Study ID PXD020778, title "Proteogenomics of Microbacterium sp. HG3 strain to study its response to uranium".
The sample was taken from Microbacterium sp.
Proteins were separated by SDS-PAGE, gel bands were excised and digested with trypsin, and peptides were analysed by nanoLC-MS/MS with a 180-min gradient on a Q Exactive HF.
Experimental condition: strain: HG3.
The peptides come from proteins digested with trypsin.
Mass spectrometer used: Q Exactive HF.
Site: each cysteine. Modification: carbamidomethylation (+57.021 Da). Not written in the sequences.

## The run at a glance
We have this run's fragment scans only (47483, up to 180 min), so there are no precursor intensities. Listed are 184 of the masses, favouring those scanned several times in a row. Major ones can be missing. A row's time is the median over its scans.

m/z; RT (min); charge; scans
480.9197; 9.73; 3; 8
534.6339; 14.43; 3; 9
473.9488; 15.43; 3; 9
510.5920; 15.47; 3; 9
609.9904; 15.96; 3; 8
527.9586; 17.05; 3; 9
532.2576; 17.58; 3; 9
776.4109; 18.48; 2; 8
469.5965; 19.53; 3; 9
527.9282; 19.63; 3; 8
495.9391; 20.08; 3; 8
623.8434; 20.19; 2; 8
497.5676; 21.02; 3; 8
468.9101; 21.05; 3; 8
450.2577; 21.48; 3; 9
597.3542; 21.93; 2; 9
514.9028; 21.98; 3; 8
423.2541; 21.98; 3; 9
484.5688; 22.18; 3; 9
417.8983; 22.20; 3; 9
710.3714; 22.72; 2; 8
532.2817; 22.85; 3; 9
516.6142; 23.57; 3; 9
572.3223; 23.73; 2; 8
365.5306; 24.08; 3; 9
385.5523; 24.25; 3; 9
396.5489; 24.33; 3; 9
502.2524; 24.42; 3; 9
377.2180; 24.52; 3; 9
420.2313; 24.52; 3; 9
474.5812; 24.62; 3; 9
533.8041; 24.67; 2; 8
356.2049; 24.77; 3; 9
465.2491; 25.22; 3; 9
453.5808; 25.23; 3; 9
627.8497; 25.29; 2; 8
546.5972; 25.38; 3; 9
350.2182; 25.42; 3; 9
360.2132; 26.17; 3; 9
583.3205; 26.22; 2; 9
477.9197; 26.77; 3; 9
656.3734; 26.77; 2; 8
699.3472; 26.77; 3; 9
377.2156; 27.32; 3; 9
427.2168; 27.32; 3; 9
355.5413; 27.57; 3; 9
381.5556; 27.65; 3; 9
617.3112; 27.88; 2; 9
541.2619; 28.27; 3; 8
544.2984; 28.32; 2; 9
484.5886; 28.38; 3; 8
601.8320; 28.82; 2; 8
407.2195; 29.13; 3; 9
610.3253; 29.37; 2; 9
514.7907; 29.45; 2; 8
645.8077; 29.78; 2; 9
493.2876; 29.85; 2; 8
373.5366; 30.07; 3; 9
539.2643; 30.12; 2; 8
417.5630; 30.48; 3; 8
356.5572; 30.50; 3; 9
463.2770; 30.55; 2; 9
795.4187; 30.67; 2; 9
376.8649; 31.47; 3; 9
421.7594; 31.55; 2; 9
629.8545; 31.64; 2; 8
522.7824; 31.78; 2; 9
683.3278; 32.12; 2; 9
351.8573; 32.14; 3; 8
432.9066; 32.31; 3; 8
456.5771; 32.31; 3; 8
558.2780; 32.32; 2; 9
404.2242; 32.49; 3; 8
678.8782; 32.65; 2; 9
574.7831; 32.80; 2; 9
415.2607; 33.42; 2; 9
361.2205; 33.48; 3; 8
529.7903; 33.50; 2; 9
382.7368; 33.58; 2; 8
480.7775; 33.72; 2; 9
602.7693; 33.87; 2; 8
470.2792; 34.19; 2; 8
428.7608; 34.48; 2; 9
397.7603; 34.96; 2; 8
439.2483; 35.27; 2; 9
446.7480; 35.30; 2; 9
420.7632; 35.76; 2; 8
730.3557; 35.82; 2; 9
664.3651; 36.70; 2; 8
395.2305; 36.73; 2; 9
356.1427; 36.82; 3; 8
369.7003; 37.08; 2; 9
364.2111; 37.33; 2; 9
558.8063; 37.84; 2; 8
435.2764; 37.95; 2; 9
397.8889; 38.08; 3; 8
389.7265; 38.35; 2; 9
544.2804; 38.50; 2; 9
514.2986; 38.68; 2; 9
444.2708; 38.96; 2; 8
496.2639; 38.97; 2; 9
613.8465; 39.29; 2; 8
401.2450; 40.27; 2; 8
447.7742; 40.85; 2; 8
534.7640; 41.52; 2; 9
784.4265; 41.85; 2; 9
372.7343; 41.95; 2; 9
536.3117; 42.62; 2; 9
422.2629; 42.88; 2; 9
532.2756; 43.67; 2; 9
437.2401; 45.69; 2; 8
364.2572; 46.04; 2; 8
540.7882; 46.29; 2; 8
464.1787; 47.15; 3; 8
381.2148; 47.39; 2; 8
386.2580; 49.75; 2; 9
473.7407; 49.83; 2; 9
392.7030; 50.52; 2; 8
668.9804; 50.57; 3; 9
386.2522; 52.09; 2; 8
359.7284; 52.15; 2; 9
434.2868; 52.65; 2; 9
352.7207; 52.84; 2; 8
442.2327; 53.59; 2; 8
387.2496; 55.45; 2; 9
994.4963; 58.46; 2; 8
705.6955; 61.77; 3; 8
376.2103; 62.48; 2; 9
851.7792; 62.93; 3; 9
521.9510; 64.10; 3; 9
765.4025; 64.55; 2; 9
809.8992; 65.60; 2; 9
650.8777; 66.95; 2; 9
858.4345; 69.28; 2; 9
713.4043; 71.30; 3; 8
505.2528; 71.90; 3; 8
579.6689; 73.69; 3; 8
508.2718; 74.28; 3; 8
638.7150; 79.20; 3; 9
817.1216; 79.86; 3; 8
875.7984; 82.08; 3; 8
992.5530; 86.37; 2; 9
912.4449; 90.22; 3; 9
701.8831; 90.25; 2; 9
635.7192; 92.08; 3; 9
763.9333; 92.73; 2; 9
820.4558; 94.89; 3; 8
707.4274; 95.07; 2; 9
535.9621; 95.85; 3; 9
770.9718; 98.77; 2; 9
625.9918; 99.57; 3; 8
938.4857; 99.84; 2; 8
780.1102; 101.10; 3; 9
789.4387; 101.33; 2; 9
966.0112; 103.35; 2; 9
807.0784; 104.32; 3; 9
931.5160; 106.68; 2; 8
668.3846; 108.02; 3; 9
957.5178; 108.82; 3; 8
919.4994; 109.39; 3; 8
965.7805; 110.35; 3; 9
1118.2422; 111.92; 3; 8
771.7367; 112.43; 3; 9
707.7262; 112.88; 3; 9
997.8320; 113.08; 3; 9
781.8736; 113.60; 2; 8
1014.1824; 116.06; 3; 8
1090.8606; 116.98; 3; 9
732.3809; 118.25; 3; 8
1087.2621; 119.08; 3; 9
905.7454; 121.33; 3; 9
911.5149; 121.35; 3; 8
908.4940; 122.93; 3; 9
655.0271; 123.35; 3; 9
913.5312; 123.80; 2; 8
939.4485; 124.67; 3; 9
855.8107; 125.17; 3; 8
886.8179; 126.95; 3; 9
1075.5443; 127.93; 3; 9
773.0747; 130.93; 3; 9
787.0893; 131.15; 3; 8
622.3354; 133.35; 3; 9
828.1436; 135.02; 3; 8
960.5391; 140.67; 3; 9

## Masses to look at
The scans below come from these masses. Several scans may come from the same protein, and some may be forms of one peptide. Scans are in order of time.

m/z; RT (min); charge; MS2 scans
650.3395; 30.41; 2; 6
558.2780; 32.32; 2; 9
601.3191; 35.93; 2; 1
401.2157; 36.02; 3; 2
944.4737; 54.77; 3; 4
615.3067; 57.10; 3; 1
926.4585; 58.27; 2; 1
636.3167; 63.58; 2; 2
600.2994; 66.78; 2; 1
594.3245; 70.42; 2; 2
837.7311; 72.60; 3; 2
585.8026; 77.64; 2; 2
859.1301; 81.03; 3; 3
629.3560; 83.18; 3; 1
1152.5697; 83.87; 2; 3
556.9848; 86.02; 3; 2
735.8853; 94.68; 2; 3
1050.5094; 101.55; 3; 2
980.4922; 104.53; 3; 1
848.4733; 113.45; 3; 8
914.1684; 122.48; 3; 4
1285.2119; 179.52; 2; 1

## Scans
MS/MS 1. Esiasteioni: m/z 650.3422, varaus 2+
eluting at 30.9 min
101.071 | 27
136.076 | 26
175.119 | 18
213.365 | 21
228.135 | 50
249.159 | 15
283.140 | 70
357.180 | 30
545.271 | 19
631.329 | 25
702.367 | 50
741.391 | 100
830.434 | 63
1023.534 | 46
First choice: LNELQAHFATR (very high, 99%)
Annotation: y1 175.12 | y5 631.33 | y6 702.37 | y7 830.43 | b2 228.14 | b3 357.18 | imm. Q 101.07

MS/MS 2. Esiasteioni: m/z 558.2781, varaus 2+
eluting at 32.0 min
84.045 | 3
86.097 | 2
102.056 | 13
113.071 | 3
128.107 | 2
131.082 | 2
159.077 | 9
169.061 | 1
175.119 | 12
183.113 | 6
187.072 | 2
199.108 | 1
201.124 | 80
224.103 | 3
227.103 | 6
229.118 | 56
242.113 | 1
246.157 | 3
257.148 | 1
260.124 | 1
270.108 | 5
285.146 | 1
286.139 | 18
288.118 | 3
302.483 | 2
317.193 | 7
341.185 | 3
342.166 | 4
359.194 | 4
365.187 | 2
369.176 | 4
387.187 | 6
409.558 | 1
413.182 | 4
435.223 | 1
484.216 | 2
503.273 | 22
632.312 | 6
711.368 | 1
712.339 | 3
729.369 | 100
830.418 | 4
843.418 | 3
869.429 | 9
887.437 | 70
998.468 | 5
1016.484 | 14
First choice: VEGTPEWAAR (very high, 99%)
Annotation: y1 175.12 | y2 246.16 | y3 317.19 | y4 503.27 | y5 632.31 | y6 729.37 | y6^2 365.19 | y7 830.42 | y8 887.44 | y9 1016.48 | b2 229.12 | b3 286.14 | b4 387.19 | y6-NH3 712.34 | y8-H2O 869.43 | y8-H2O^2 435.22 | y9-H2O 998.47 | b4-H2O 369.18 | a2 201.12 | a4 359.19 | internal GT-CO 131.08 | internal GT 159.08 | internal EG-H2O 169.06 | internal EG 187.07 | internal TP 199.11 | internal PE 227.10 | internal EGT-H2O 270.11 | internal EGT 288.12 | internal PEW 413.18 | internal PEWA 484.22 | imm. E-H2O 84.05 | imm. E 102.06

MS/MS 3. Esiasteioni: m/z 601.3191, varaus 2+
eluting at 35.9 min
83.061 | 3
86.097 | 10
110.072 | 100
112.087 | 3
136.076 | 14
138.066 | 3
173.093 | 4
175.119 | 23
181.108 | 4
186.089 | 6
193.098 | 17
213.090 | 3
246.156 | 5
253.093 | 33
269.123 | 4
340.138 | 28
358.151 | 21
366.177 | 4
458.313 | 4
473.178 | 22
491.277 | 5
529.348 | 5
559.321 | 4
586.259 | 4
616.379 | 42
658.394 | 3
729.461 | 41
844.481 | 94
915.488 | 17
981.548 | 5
First choice: GYHDISAIVAR (very high, 99%)
Annotation: y1 175.12 | y2 246.16 | y4 458.31 | y5 529.35 | y6 616.38 | y7 729.46 | y9 981.55 | y9^2 491.28 | b3 358.15 | b4 473.18 | b5 586.26 | b3-H2O 340.14 | a2 193.10 | internal HD 253.09 | internal HDI 366.18 | imm. L/I 86.10 | imm. H 110.07 | imm. R-NH3 112.09 | imm. Y 136.08

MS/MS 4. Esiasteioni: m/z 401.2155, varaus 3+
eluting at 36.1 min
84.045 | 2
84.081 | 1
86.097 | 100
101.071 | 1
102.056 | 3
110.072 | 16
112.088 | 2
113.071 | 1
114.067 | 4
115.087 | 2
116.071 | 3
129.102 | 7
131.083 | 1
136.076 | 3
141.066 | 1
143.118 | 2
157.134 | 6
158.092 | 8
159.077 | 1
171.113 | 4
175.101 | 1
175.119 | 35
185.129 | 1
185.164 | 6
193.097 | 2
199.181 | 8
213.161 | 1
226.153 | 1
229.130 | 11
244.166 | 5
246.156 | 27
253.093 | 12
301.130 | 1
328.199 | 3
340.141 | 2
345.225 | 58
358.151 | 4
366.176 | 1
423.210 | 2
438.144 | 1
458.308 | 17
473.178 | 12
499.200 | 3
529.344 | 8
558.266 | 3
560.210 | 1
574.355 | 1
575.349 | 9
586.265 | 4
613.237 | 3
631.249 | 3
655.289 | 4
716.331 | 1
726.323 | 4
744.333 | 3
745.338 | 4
Same neutral mass as scan 3, in a different charge state and at about the same time. The peaks in common include that scan's b3, b4, b5, y1, y2, y4 and y5.
First choice: GYHDISAIVAR (very high, 99%)
Annotation: y1 175.12 | y2 246.16 | y3 345.23 | y4 458.31 | y5 529.34 | b3 358.15 | b4 473.18 | b5 586.27 | b7 744.33 | y1-NH3 158.09 | y2-NH3 229.13 | y3-NH3 328.20 | b3-H2O 340.14 | b6-H2O 655.29 | b7-H2O 726.32 | a2 193.10 | a5 558.27 | internal SA-CO 131.08 | internal SA-H2O 141.07 | internal VA-CO 143.12 | internal AI-CO 157.13 | internal SA 159.08 | internal VA 171.11 | internal AI 185.13 | internal IV-CO 185.16 | internal IV 213.16 | internal HD 253.09 | internal YH 301.13 | internal HDI 366.18 | imm. L/I 86.10 | imm. H 110.07 | imm. R-NH3 112.09 | imm. Y 136.08

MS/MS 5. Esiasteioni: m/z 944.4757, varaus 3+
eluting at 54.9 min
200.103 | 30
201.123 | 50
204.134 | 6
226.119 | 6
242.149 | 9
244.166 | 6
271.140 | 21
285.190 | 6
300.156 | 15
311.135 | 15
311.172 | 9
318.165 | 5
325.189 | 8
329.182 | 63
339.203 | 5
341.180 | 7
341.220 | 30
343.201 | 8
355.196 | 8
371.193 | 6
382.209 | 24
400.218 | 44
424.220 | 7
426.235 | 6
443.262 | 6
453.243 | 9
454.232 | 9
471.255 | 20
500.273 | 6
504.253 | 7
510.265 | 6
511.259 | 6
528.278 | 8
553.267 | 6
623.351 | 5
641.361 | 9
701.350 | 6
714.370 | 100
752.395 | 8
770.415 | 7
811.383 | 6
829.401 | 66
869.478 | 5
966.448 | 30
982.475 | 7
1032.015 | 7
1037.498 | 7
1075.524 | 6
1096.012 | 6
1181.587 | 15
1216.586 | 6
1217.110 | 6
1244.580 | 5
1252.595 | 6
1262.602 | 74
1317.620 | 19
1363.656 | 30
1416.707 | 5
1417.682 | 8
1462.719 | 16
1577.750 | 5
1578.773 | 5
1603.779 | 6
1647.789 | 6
First choice: SLQAAGLEVGSIQDVTPQAHN(+0.98)GCRPPK (very high, 99%)
Annotation: y2 244.17 | y3 341.22 | y6 714.37 | y7 829.40 | y8 966.45 | y9 1037.50 | y11 1262.60 | y12 1363.66 | y13 1462.72 | y14 1577.75 | y23^2 1216.59 | b2 201.12 | b3 329.18 | b4 400.22 | b5 471.26 | b6 528.28 | b7 641.36 | b8 770.42 | b9 869.48 | b3-H2O 311.17 | b4-H2O 382.21 | b5-H2O 453.24 | b5-NH3 454.23 | b6-H2O 510.27 | b6-NH3 511.26 | b7-H2O 623.35 | b8-H2O 752.40 | a5 443.26 | internal QA 200.10 | internal PQ 226.12 | internal LQ 242.15 | internal QAA 271.14 | internal GLE 300.16 | internal AGLE 371.19 | internal VTPQ 426.24

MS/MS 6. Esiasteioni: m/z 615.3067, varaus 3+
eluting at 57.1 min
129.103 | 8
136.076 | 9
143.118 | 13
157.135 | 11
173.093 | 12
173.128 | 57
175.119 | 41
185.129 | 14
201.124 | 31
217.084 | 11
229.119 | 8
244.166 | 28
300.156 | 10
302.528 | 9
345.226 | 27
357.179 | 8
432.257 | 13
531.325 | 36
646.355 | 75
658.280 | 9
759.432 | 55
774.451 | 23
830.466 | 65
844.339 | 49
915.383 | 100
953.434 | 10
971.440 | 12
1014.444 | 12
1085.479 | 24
First choice: GDRVDDADAVALDSVVAR (high, 90%)
Annotation: y1 175.12 | y3 345.23 | y5 531.33 | y6 646.36 | y7 759.43 | y8 830.47 | b6 658.28 | b8 844.34 | b9 915.38 | b10 1014.44 | b11 1085.48 | internal AL-CO 157.14 | internal AL 185.13 | internal LD-CO 201.12 | internal LD 229.12 | internal ALD 300.16 | internal ADAV 357.18

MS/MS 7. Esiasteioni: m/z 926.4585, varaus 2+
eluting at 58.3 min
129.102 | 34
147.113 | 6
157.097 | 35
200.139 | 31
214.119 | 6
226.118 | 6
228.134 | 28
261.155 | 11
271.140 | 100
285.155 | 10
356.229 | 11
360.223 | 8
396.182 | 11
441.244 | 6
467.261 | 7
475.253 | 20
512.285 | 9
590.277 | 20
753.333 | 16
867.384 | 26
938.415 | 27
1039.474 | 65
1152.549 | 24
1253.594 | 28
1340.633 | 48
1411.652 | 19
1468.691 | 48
First choice: GVNLGASTITANYDDVNK (very high, 99%)
Annotation: y1 147.11 | y2 261.16 | y3 360.22 | y4 475.25 | y5 590.28 | y6 753.33 | y7 867.38 | y8 938.42 | y9 1039.47 | y10 1152.55 | y11 1253.59 | y12 1340.63 | y13 1411.65 | y14 1468.69 | b2 157.10 | b3 271.14 | b5 441.24 | b6 512.29 | a2 129.10 | internal NL-CO 200.14 | internal VN 214.12 | internal NL 228.13 | internal NLG 285.16

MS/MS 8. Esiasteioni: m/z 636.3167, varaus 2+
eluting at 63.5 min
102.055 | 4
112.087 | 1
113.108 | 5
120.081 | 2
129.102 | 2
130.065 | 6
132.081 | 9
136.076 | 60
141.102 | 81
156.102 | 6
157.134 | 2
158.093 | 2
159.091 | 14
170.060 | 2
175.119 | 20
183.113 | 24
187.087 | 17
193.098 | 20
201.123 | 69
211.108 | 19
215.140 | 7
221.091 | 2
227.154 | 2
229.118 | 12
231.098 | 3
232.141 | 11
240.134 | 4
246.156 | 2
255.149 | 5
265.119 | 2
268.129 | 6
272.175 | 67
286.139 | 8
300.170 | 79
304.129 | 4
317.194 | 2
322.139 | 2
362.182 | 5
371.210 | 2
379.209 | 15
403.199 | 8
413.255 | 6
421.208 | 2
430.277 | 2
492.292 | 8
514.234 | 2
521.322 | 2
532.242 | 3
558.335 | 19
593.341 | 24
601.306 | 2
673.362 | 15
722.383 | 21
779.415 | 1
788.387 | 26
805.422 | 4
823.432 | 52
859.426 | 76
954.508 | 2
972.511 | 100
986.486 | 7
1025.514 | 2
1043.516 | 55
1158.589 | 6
First choice: EVGYTETIFGR (very high, 99%)
Annotation: y1 175.12 | y2 232.14 | y3 379.21 | y4 492.29 | y5 593.34 | y6 722.38 | y7 823.43 | y8 986.49 | y9 1043.52 | b2 229.12 | b3 286.14 | y1-NH3 158.09 | y3-NH3 362.18 | y7-H2O 805.42 | y9-H2O 1025.51 | b2-H2O 211.11 | b3-H2O 268.13 | b5-H2O 532.24 | a1 102.06 | a2 201.12 | internal GYT-H2O 304.13 | internal GYT 322.14 | internal VGYT 421.21 | imm. R-NH3 112.09 | imm. F 120.08 | imm. Y 136.08
Another precursor seems to contribute: IWIADDQLAAR/2 at m/z 636.34, with y2 246.16 | b2 300.17 | y3 317.19 | b3 413.26 | y4 430.28 | y5 558.34 | y6 673.36 | y7 788.39 | y8 859.43 | y9 972.51 | y10 1158.59

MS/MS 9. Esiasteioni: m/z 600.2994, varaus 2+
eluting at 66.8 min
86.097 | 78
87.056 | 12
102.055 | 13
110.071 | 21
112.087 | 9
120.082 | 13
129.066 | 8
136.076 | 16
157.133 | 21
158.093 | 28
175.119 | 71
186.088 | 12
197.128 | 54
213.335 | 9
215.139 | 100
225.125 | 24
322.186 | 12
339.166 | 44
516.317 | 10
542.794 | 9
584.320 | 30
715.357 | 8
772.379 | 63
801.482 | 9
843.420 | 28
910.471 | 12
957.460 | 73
First choice: EINAGMYVFR (very high, 99%)
Annotation: y1 175.12 | y2 322.19 | y4 584.32 | y5 715.36 | y6 772.38 | y7 843.42 | y8 957.46 | y1-NH3 158.09 | b2-H2O 225.13 | b3-H2O 339.17 | a1 102.06 | a2 215.14 | internal AG 129.07 | internal NA 186.09 | imm. L/I 86.10 | imm. N 87.06 | imm. R-NH3 112.09 | imm. F 120.08 | imm. Y 136.08

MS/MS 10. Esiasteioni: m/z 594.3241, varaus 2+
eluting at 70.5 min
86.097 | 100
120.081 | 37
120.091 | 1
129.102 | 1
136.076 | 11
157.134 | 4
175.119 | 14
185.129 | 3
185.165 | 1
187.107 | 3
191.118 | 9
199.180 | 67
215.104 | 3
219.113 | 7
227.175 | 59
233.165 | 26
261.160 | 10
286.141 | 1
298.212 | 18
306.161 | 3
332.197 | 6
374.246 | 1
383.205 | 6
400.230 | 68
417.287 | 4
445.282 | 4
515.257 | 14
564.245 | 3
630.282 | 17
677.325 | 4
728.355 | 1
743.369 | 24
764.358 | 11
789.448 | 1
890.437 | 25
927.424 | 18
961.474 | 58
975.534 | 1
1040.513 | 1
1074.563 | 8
First choice: ILAFLDDPQR (very high, 99%)
Annotation: y1 175.12 | y3 400.23 | y4 515.26 | y5 630.28 | y6 743.37 | y7 890.44 | y8 961.47 | y9 1074.56 | b2 227.18 | b3 298.21 | b4 445.28 | y3-NH3 383.21 | a2 199.18 | a4 417.29 | internal LA-CO 157.13 | internal LA 185.13 | internal AF-CO 191.12 | internal AF 219.11 | internal FL-CO 233.17 | internal FL 261.16 | internal LAF 332.20 | imm. L/I 86.10 | imm. F 120.08

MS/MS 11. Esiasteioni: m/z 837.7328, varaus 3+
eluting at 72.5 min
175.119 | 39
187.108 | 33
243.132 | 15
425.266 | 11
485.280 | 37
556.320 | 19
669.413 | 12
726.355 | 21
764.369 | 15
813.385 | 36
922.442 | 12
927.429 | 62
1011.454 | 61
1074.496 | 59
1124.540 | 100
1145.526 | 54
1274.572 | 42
First choice: IMAHLSGDEGLIEAFNSGEDLHR (high, 90%)
Annotation: y1 175.12 | y3 425.27 | y6 726.36 | y7 813.39 | y8 927.43 | y9 1074.50 | y10 1145.53 | y11 1274.57 | b10 1011.45 | b11 1124.54 | internal IE 243.13

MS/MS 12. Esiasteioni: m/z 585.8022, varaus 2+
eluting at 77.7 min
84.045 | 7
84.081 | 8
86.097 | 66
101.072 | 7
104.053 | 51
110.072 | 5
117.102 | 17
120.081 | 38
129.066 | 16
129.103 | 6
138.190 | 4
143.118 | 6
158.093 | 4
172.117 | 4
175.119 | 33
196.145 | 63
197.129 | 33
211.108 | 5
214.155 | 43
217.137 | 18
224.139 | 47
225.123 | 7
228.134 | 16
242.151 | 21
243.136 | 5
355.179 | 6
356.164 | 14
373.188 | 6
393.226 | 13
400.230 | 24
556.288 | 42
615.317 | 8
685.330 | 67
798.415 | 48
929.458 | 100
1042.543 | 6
First choice: QLMIEYFAR (very high, 99%)
Annotation: y1 175.12 | y3 393.23 | y4 556.29 | y5 685.33 | y6 798.42 | y7 929.46 | y8 1042.54 | b2 242.15 | b3 373.19 | b5 615.32 | y1-NH3 158.09 | b2-H2O 224.14 | b2-NH3 225.12 | b3-H2O 355.18 | b3-NH3 356.16 | a1 101.07 | a2 214.16 | internal IE 243.14 | imm. E-H2O 84.05 | imm. L/I 86.10 | imm. M 104.05 | imm. F 120.08

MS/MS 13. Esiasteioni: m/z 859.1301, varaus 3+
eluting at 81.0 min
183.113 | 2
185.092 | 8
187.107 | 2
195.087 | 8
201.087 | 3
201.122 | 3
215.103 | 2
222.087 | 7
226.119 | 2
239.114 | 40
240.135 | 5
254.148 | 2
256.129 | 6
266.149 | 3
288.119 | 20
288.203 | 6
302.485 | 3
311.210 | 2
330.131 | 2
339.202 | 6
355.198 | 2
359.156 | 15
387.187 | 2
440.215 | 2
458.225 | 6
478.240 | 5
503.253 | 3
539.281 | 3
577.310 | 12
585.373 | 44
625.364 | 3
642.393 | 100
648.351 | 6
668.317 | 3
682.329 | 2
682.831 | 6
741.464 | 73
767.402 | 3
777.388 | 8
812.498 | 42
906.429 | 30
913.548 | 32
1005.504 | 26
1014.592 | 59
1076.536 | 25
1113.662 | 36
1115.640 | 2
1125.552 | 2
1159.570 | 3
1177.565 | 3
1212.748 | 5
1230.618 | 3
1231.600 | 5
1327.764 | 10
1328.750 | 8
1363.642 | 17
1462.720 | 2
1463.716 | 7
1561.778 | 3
First choice: THPAAVAEEVATADVVTTAVGPTVLR (very high, 99%)
Annotation: y2 288.20 | y5 585.37 | y6 642.39 | y7 741.46 | y8 812.50 | y9 913.55 | y10 1014.59 | y11 1113.66 | y13 1327.76 | b2 239.11 | b5 478.24 | b6 577.31 | b7 648.35 | b8 777.39 | b9 906.43 | b10 1005.50 | b10^2 503.25 | b11 1076.54 | b14 1363.64 | b14^2 682.33 | b15 1462.72 | b16 1561.78 | y6-NH3 625.36 | b12-H2O 1159.57 | b13-H2O 1230.62 | internal VT-H2O 183.11 | internal DV-CO 187.11 | internal AE 201.09 | internal VT 201.12 | internal DV 215.10 | internal PAA 240.14 | internal VGP 254.15 | internal GPT 256.13 | internal TAD 288.12 | internal AEE 330.13 | internal PAAV 339.20 | internal VGPT 355.20 | internal ATAD 359.16 | internal TADV 387.19 | internal PAAVAE 539.28

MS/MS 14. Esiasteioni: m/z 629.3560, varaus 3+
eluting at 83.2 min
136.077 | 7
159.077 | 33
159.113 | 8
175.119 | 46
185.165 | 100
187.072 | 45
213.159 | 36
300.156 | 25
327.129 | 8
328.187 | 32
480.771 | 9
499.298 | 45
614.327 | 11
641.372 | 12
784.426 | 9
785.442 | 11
First choice: VLDAISVLDYRPNLAAR (high, 90%)
Annotation: y1 175.12 | y6 641.37 | y8^2 480.77 | b2 213.16 | b3 328.19 | b14^2 785.44 | a2 185.17 | internal DA-CO 159.08 | internal DA 187.07 | internal LDA 300.16 | imm. Y 136.08

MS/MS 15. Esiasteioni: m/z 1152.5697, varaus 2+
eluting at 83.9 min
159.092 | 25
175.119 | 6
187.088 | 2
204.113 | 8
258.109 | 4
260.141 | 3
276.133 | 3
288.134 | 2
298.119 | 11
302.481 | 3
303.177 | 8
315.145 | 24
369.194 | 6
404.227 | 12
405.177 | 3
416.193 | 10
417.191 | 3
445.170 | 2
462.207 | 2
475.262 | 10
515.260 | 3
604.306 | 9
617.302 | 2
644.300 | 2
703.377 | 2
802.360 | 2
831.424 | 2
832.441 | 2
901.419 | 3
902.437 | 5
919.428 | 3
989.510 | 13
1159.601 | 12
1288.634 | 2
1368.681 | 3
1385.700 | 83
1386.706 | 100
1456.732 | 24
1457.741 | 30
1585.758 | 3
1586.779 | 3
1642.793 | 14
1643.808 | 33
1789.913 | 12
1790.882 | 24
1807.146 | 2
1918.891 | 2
First choice: VTWQFGEAPEGLSAQVEATGAR (very high, 99%)
Annotation: y1 175.12 | y3 303.18 | y4 404.23 | y5 475.26 | y6 604.31 | y7 703.38 | y8 831.42 | y10 989.51 | y12 1159.60 | y13 1288.63 | y14 1385.70 | y15 1456.73 | y16 1585.76 | y17 1642.79 | b4 515.26 | b8 919.43 | y14-NH3 1368.68 | b3-H2O 369.19 | b8-H2O 901.42 | internal GEA 258.11 | internal TW-CO 260.14 | internal QF 276.13 | internal TW 288.13 | internal WQ 315.15 | internal FGEA 405.18 | internal TWQ 416.19 | imm. W 159.09 | y14+i 1386.71 | y15+i 1457.74

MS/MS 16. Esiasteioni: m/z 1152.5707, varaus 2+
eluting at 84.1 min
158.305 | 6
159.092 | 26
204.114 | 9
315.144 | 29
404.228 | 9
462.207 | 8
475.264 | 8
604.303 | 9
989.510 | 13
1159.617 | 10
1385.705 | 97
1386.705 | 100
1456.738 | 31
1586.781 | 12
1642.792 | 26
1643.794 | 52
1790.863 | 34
Same precursor as scan 15 and at about the same time. Shared peaks include that scan's y4, y5, y6, y10, y12, y14, y15 and y17.
First choice: VTWQFGEAPEGLSAQVEATGAR (high, 90%)
Annotation: y4 404.23 | y5 475.26 | y6 604.30 | y10 989.51 | y12 1159.62 | y14 1385.71 | y15 1456.74 | y17 1642.79 | internal WQ 315.14 | imm. W 159.09 | y14+i 1386.71

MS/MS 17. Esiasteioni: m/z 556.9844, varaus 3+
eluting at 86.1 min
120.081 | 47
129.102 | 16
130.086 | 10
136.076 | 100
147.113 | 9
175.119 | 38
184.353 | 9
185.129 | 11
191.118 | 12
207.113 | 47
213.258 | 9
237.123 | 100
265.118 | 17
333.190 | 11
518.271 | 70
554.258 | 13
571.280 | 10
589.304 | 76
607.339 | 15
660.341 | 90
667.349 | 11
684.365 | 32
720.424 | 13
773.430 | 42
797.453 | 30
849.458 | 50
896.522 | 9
First choice: TGNNLAIIVLAAGQGTR (very high, 99%)
Annotation: y1 175.12 | y3 333.19 | y5 518.27 | y6 589.30 | y7 660.34 | y8 773.43 | b6 571.28 | b7 684.37 | b8 797.45 | b9 896.52 | b6-NH3 554.26 | b7-NH3 667.35 | internal LA 185.13

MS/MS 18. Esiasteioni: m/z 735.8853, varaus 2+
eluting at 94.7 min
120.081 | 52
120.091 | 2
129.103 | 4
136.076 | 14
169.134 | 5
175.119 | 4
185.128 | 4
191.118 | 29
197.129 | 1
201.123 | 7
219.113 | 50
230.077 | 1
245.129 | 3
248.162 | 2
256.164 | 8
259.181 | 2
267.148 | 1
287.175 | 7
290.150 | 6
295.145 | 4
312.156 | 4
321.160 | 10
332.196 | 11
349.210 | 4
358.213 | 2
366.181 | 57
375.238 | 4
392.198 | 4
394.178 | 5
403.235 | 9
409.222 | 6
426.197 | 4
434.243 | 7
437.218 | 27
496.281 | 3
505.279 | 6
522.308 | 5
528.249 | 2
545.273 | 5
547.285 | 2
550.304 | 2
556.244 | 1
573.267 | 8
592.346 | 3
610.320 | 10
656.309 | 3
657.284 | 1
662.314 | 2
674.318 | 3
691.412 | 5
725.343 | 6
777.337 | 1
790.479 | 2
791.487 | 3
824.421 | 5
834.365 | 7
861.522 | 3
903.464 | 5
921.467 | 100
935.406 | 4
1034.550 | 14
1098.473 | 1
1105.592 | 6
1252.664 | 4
First choice: AFFALPVDNFTTK (very high, 99%)
Annotation: y2 248.16 | y3 349.21 | y4 496.28 | y5 610.32 | y6 725.34 | y7 824.42 | y8 921.47 | y9 1034.55 | y10 1105.59 | y11 1252.66 | b2 219.11 | b3 366.18 | b4 437.22 | b5 550.30 | y1-H2O 129.10 | y8-H2O 903.46 | a2 191.12 | a4 409.22 | a5 522.31 | internal PV-CO 169.13 | internal AL 185.13 | internal PV 197.13 | internal DN 230.08 | internal FF-CO 267.15 | internal FF 295.15 | internal PVD 312.16 | internal FAL 332.20 | internal PVDN 426.20 | internal PVDNF 573.27 | internal PVDNFT 674.32 | imm. F 120.08

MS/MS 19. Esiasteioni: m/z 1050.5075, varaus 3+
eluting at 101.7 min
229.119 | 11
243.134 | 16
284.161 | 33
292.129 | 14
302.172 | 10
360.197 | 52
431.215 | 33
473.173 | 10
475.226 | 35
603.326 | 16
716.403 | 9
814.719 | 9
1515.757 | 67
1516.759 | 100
First choice: STLEVEDEIYQVEVPMEDVVEIKN(+0.98)GQR (high, 85%)
Annotation: y3 360.20 | y4 475.23 | y5 603.33 | y6 716.40 | y13 1515.76 | b3 302.17 | b4 431.22 | b3-H2O 284.16 | internal EV 229.12 | internal LE 243.13 | internal YQ 292.13 | internal PMED 473.17 | y13+i 1516.76

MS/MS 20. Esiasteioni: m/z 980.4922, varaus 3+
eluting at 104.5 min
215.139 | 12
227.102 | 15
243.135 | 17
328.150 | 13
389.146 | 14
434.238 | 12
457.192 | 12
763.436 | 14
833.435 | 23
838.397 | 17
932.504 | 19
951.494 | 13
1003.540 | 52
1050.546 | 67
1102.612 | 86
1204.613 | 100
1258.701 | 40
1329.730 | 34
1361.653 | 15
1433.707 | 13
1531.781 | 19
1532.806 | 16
First choice: LPEADPSQLVPETEGATPSQEAWFALR (low, 60%)
Annotation: y6 763.44 | y10 1204.61 | y13 1433.71 | b8 838.40 | b9 951.49 | b10 1050.55 | internal PET 328.15 | internal PETE 457.19
Another precursor seems to contribute: LEWSDAGVVAVTDELTVR/2 at m/z 980.51, with b2 243.14 | y7 833.44 | y8 932.50 | y9 1003.54 | y10 1102.61 | y12 1258.70

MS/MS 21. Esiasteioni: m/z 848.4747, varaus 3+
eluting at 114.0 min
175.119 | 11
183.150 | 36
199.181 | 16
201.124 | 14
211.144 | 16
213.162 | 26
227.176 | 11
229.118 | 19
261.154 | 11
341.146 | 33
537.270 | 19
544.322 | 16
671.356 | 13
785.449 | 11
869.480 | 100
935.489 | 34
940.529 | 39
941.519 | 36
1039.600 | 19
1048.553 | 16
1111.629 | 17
First choice: LLTDVELPVGPADLAVAPIDAQAVR (high, 90%)
Annotation: y1 175.12 | y5 544.32 | y8 869.48 | y9 940.53 | y10 1039.60 | b2 227.18 | b6 671.36 | a2 199.18 | internal LP-CO 183.15 | internal VE-CO 201.12 | internal LP 211.14 | internal VE 229.12 | internal GPAD 341.15 | internal PVGPAD 537.27

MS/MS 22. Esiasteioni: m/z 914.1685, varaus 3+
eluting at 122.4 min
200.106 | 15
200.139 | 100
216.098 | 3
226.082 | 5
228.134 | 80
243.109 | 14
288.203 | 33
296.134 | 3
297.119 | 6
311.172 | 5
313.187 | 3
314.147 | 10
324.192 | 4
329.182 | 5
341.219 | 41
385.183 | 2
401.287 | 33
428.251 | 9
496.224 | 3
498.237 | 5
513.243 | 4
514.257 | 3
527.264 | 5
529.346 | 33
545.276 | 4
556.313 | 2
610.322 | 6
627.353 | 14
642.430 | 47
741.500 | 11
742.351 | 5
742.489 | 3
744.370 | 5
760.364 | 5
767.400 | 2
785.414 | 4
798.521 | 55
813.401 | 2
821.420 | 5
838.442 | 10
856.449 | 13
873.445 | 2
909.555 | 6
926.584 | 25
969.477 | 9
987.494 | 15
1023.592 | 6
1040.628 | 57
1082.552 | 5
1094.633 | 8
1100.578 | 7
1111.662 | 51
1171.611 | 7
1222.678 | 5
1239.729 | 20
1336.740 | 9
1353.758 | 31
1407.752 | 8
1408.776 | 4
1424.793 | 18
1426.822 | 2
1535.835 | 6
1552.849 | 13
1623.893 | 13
First choice: none found

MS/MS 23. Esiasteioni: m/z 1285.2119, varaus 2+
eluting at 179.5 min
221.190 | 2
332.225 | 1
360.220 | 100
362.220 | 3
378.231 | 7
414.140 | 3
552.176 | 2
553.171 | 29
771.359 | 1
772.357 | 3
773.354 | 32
First choice: unknown

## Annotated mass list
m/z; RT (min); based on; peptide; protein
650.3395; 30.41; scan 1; LNELQAHFATR; CobQ/CobB/MinD/ParA nucleotide binding domain-containing protein (A0A4Y4B396)
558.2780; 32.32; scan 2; VEGTPEWAAR; -
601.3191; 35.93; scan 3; GYHDISAIVAR; CobQ/CobB/MinD/ParA nucleotide binding domain-containing protein (A0A4Y4B396)
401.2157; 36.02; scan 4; GYHDISAIVAR; CobQ/CobB/MinD/ParA nucleotide binding domain-containing protein (A0A4Y4B396)
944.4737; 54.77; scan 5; SLQAAGLEVGSIQDVTPQAHN(+0.98)GCRPPK; rpsK
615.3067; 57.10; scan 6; GDRVDDADAVALDSVVAR; -
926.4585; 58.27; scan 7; GVNLGASTITANYDDVNK; glmU
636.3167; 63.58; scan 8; EVGYTETIFGR; polA
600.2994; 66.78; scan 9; EINAGMYVFR; glmU
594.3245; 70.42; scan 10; ILAFLDDPQR; tetrahydrofolate synthase (A0AAD3X5H5)
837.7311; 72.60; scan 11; IMAHLSGDEGLIEAFNSGEDLHR; polA
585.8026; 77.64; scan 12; QLMIEYFAR; polA
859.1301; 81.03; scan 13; THPAAVAEEVATADVVTTAVGPTVLR; -
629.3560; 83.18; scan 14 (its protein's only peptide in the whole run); VLDAISVLDYRPNLAAR; LacI family transcriptional regulator (A0ACD4B3M6) (rests on one peptide)
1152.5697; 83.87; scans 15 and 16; VTWQFGEAPEGLSAQVEATGAR; -
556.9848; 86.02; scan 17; TGNNLAIIVLAAGQGTR; glmU
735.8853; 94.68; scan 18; AFFALPVDNFTTK; polA
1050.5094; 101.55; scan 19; STLEVEDEIYQVEVPMEDVVEIKN(+0.98)GQR; -
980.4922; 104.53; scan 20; LPEADPSQLVPETEGATPSQEAWFALR (uncertain); polA, if the peptide is right
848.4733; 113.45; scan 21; LLTDVELPVGPADLAVAPIDAQAVR; polA
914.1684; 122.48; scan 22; no label; -
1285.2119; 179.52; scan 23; no label; -

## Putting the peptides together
- Scans 1, 3 and 4: 2 peptides of CobQ/CobB/MinD/ParA nucleotide binding domain-containing protein (MLI01_11030, A0A4Y4B396, Microbacterium maritypicum). These scans cover residues 388-398 and 509-519 of its 567 residues.
- Scans 7, 9 and 17: 3 peptides of Bifunctional protein GlmU (glmU, A0AAD3ZY69, Microbacterium maritypicum). These scans cover residues 2-18, 174-183 and 381-398 of its 476 residues.
- Scans 8, 11, 12, 18 and 21: 5 peptides of DNA polymerase I (polA, A0A4Y4B5C0, Microbacterium maritypicum). These scans cover residues 21-33, 252-276, 661-683, 734-742 and 759-769 of its 877 residues. Scan 20 may belong here too.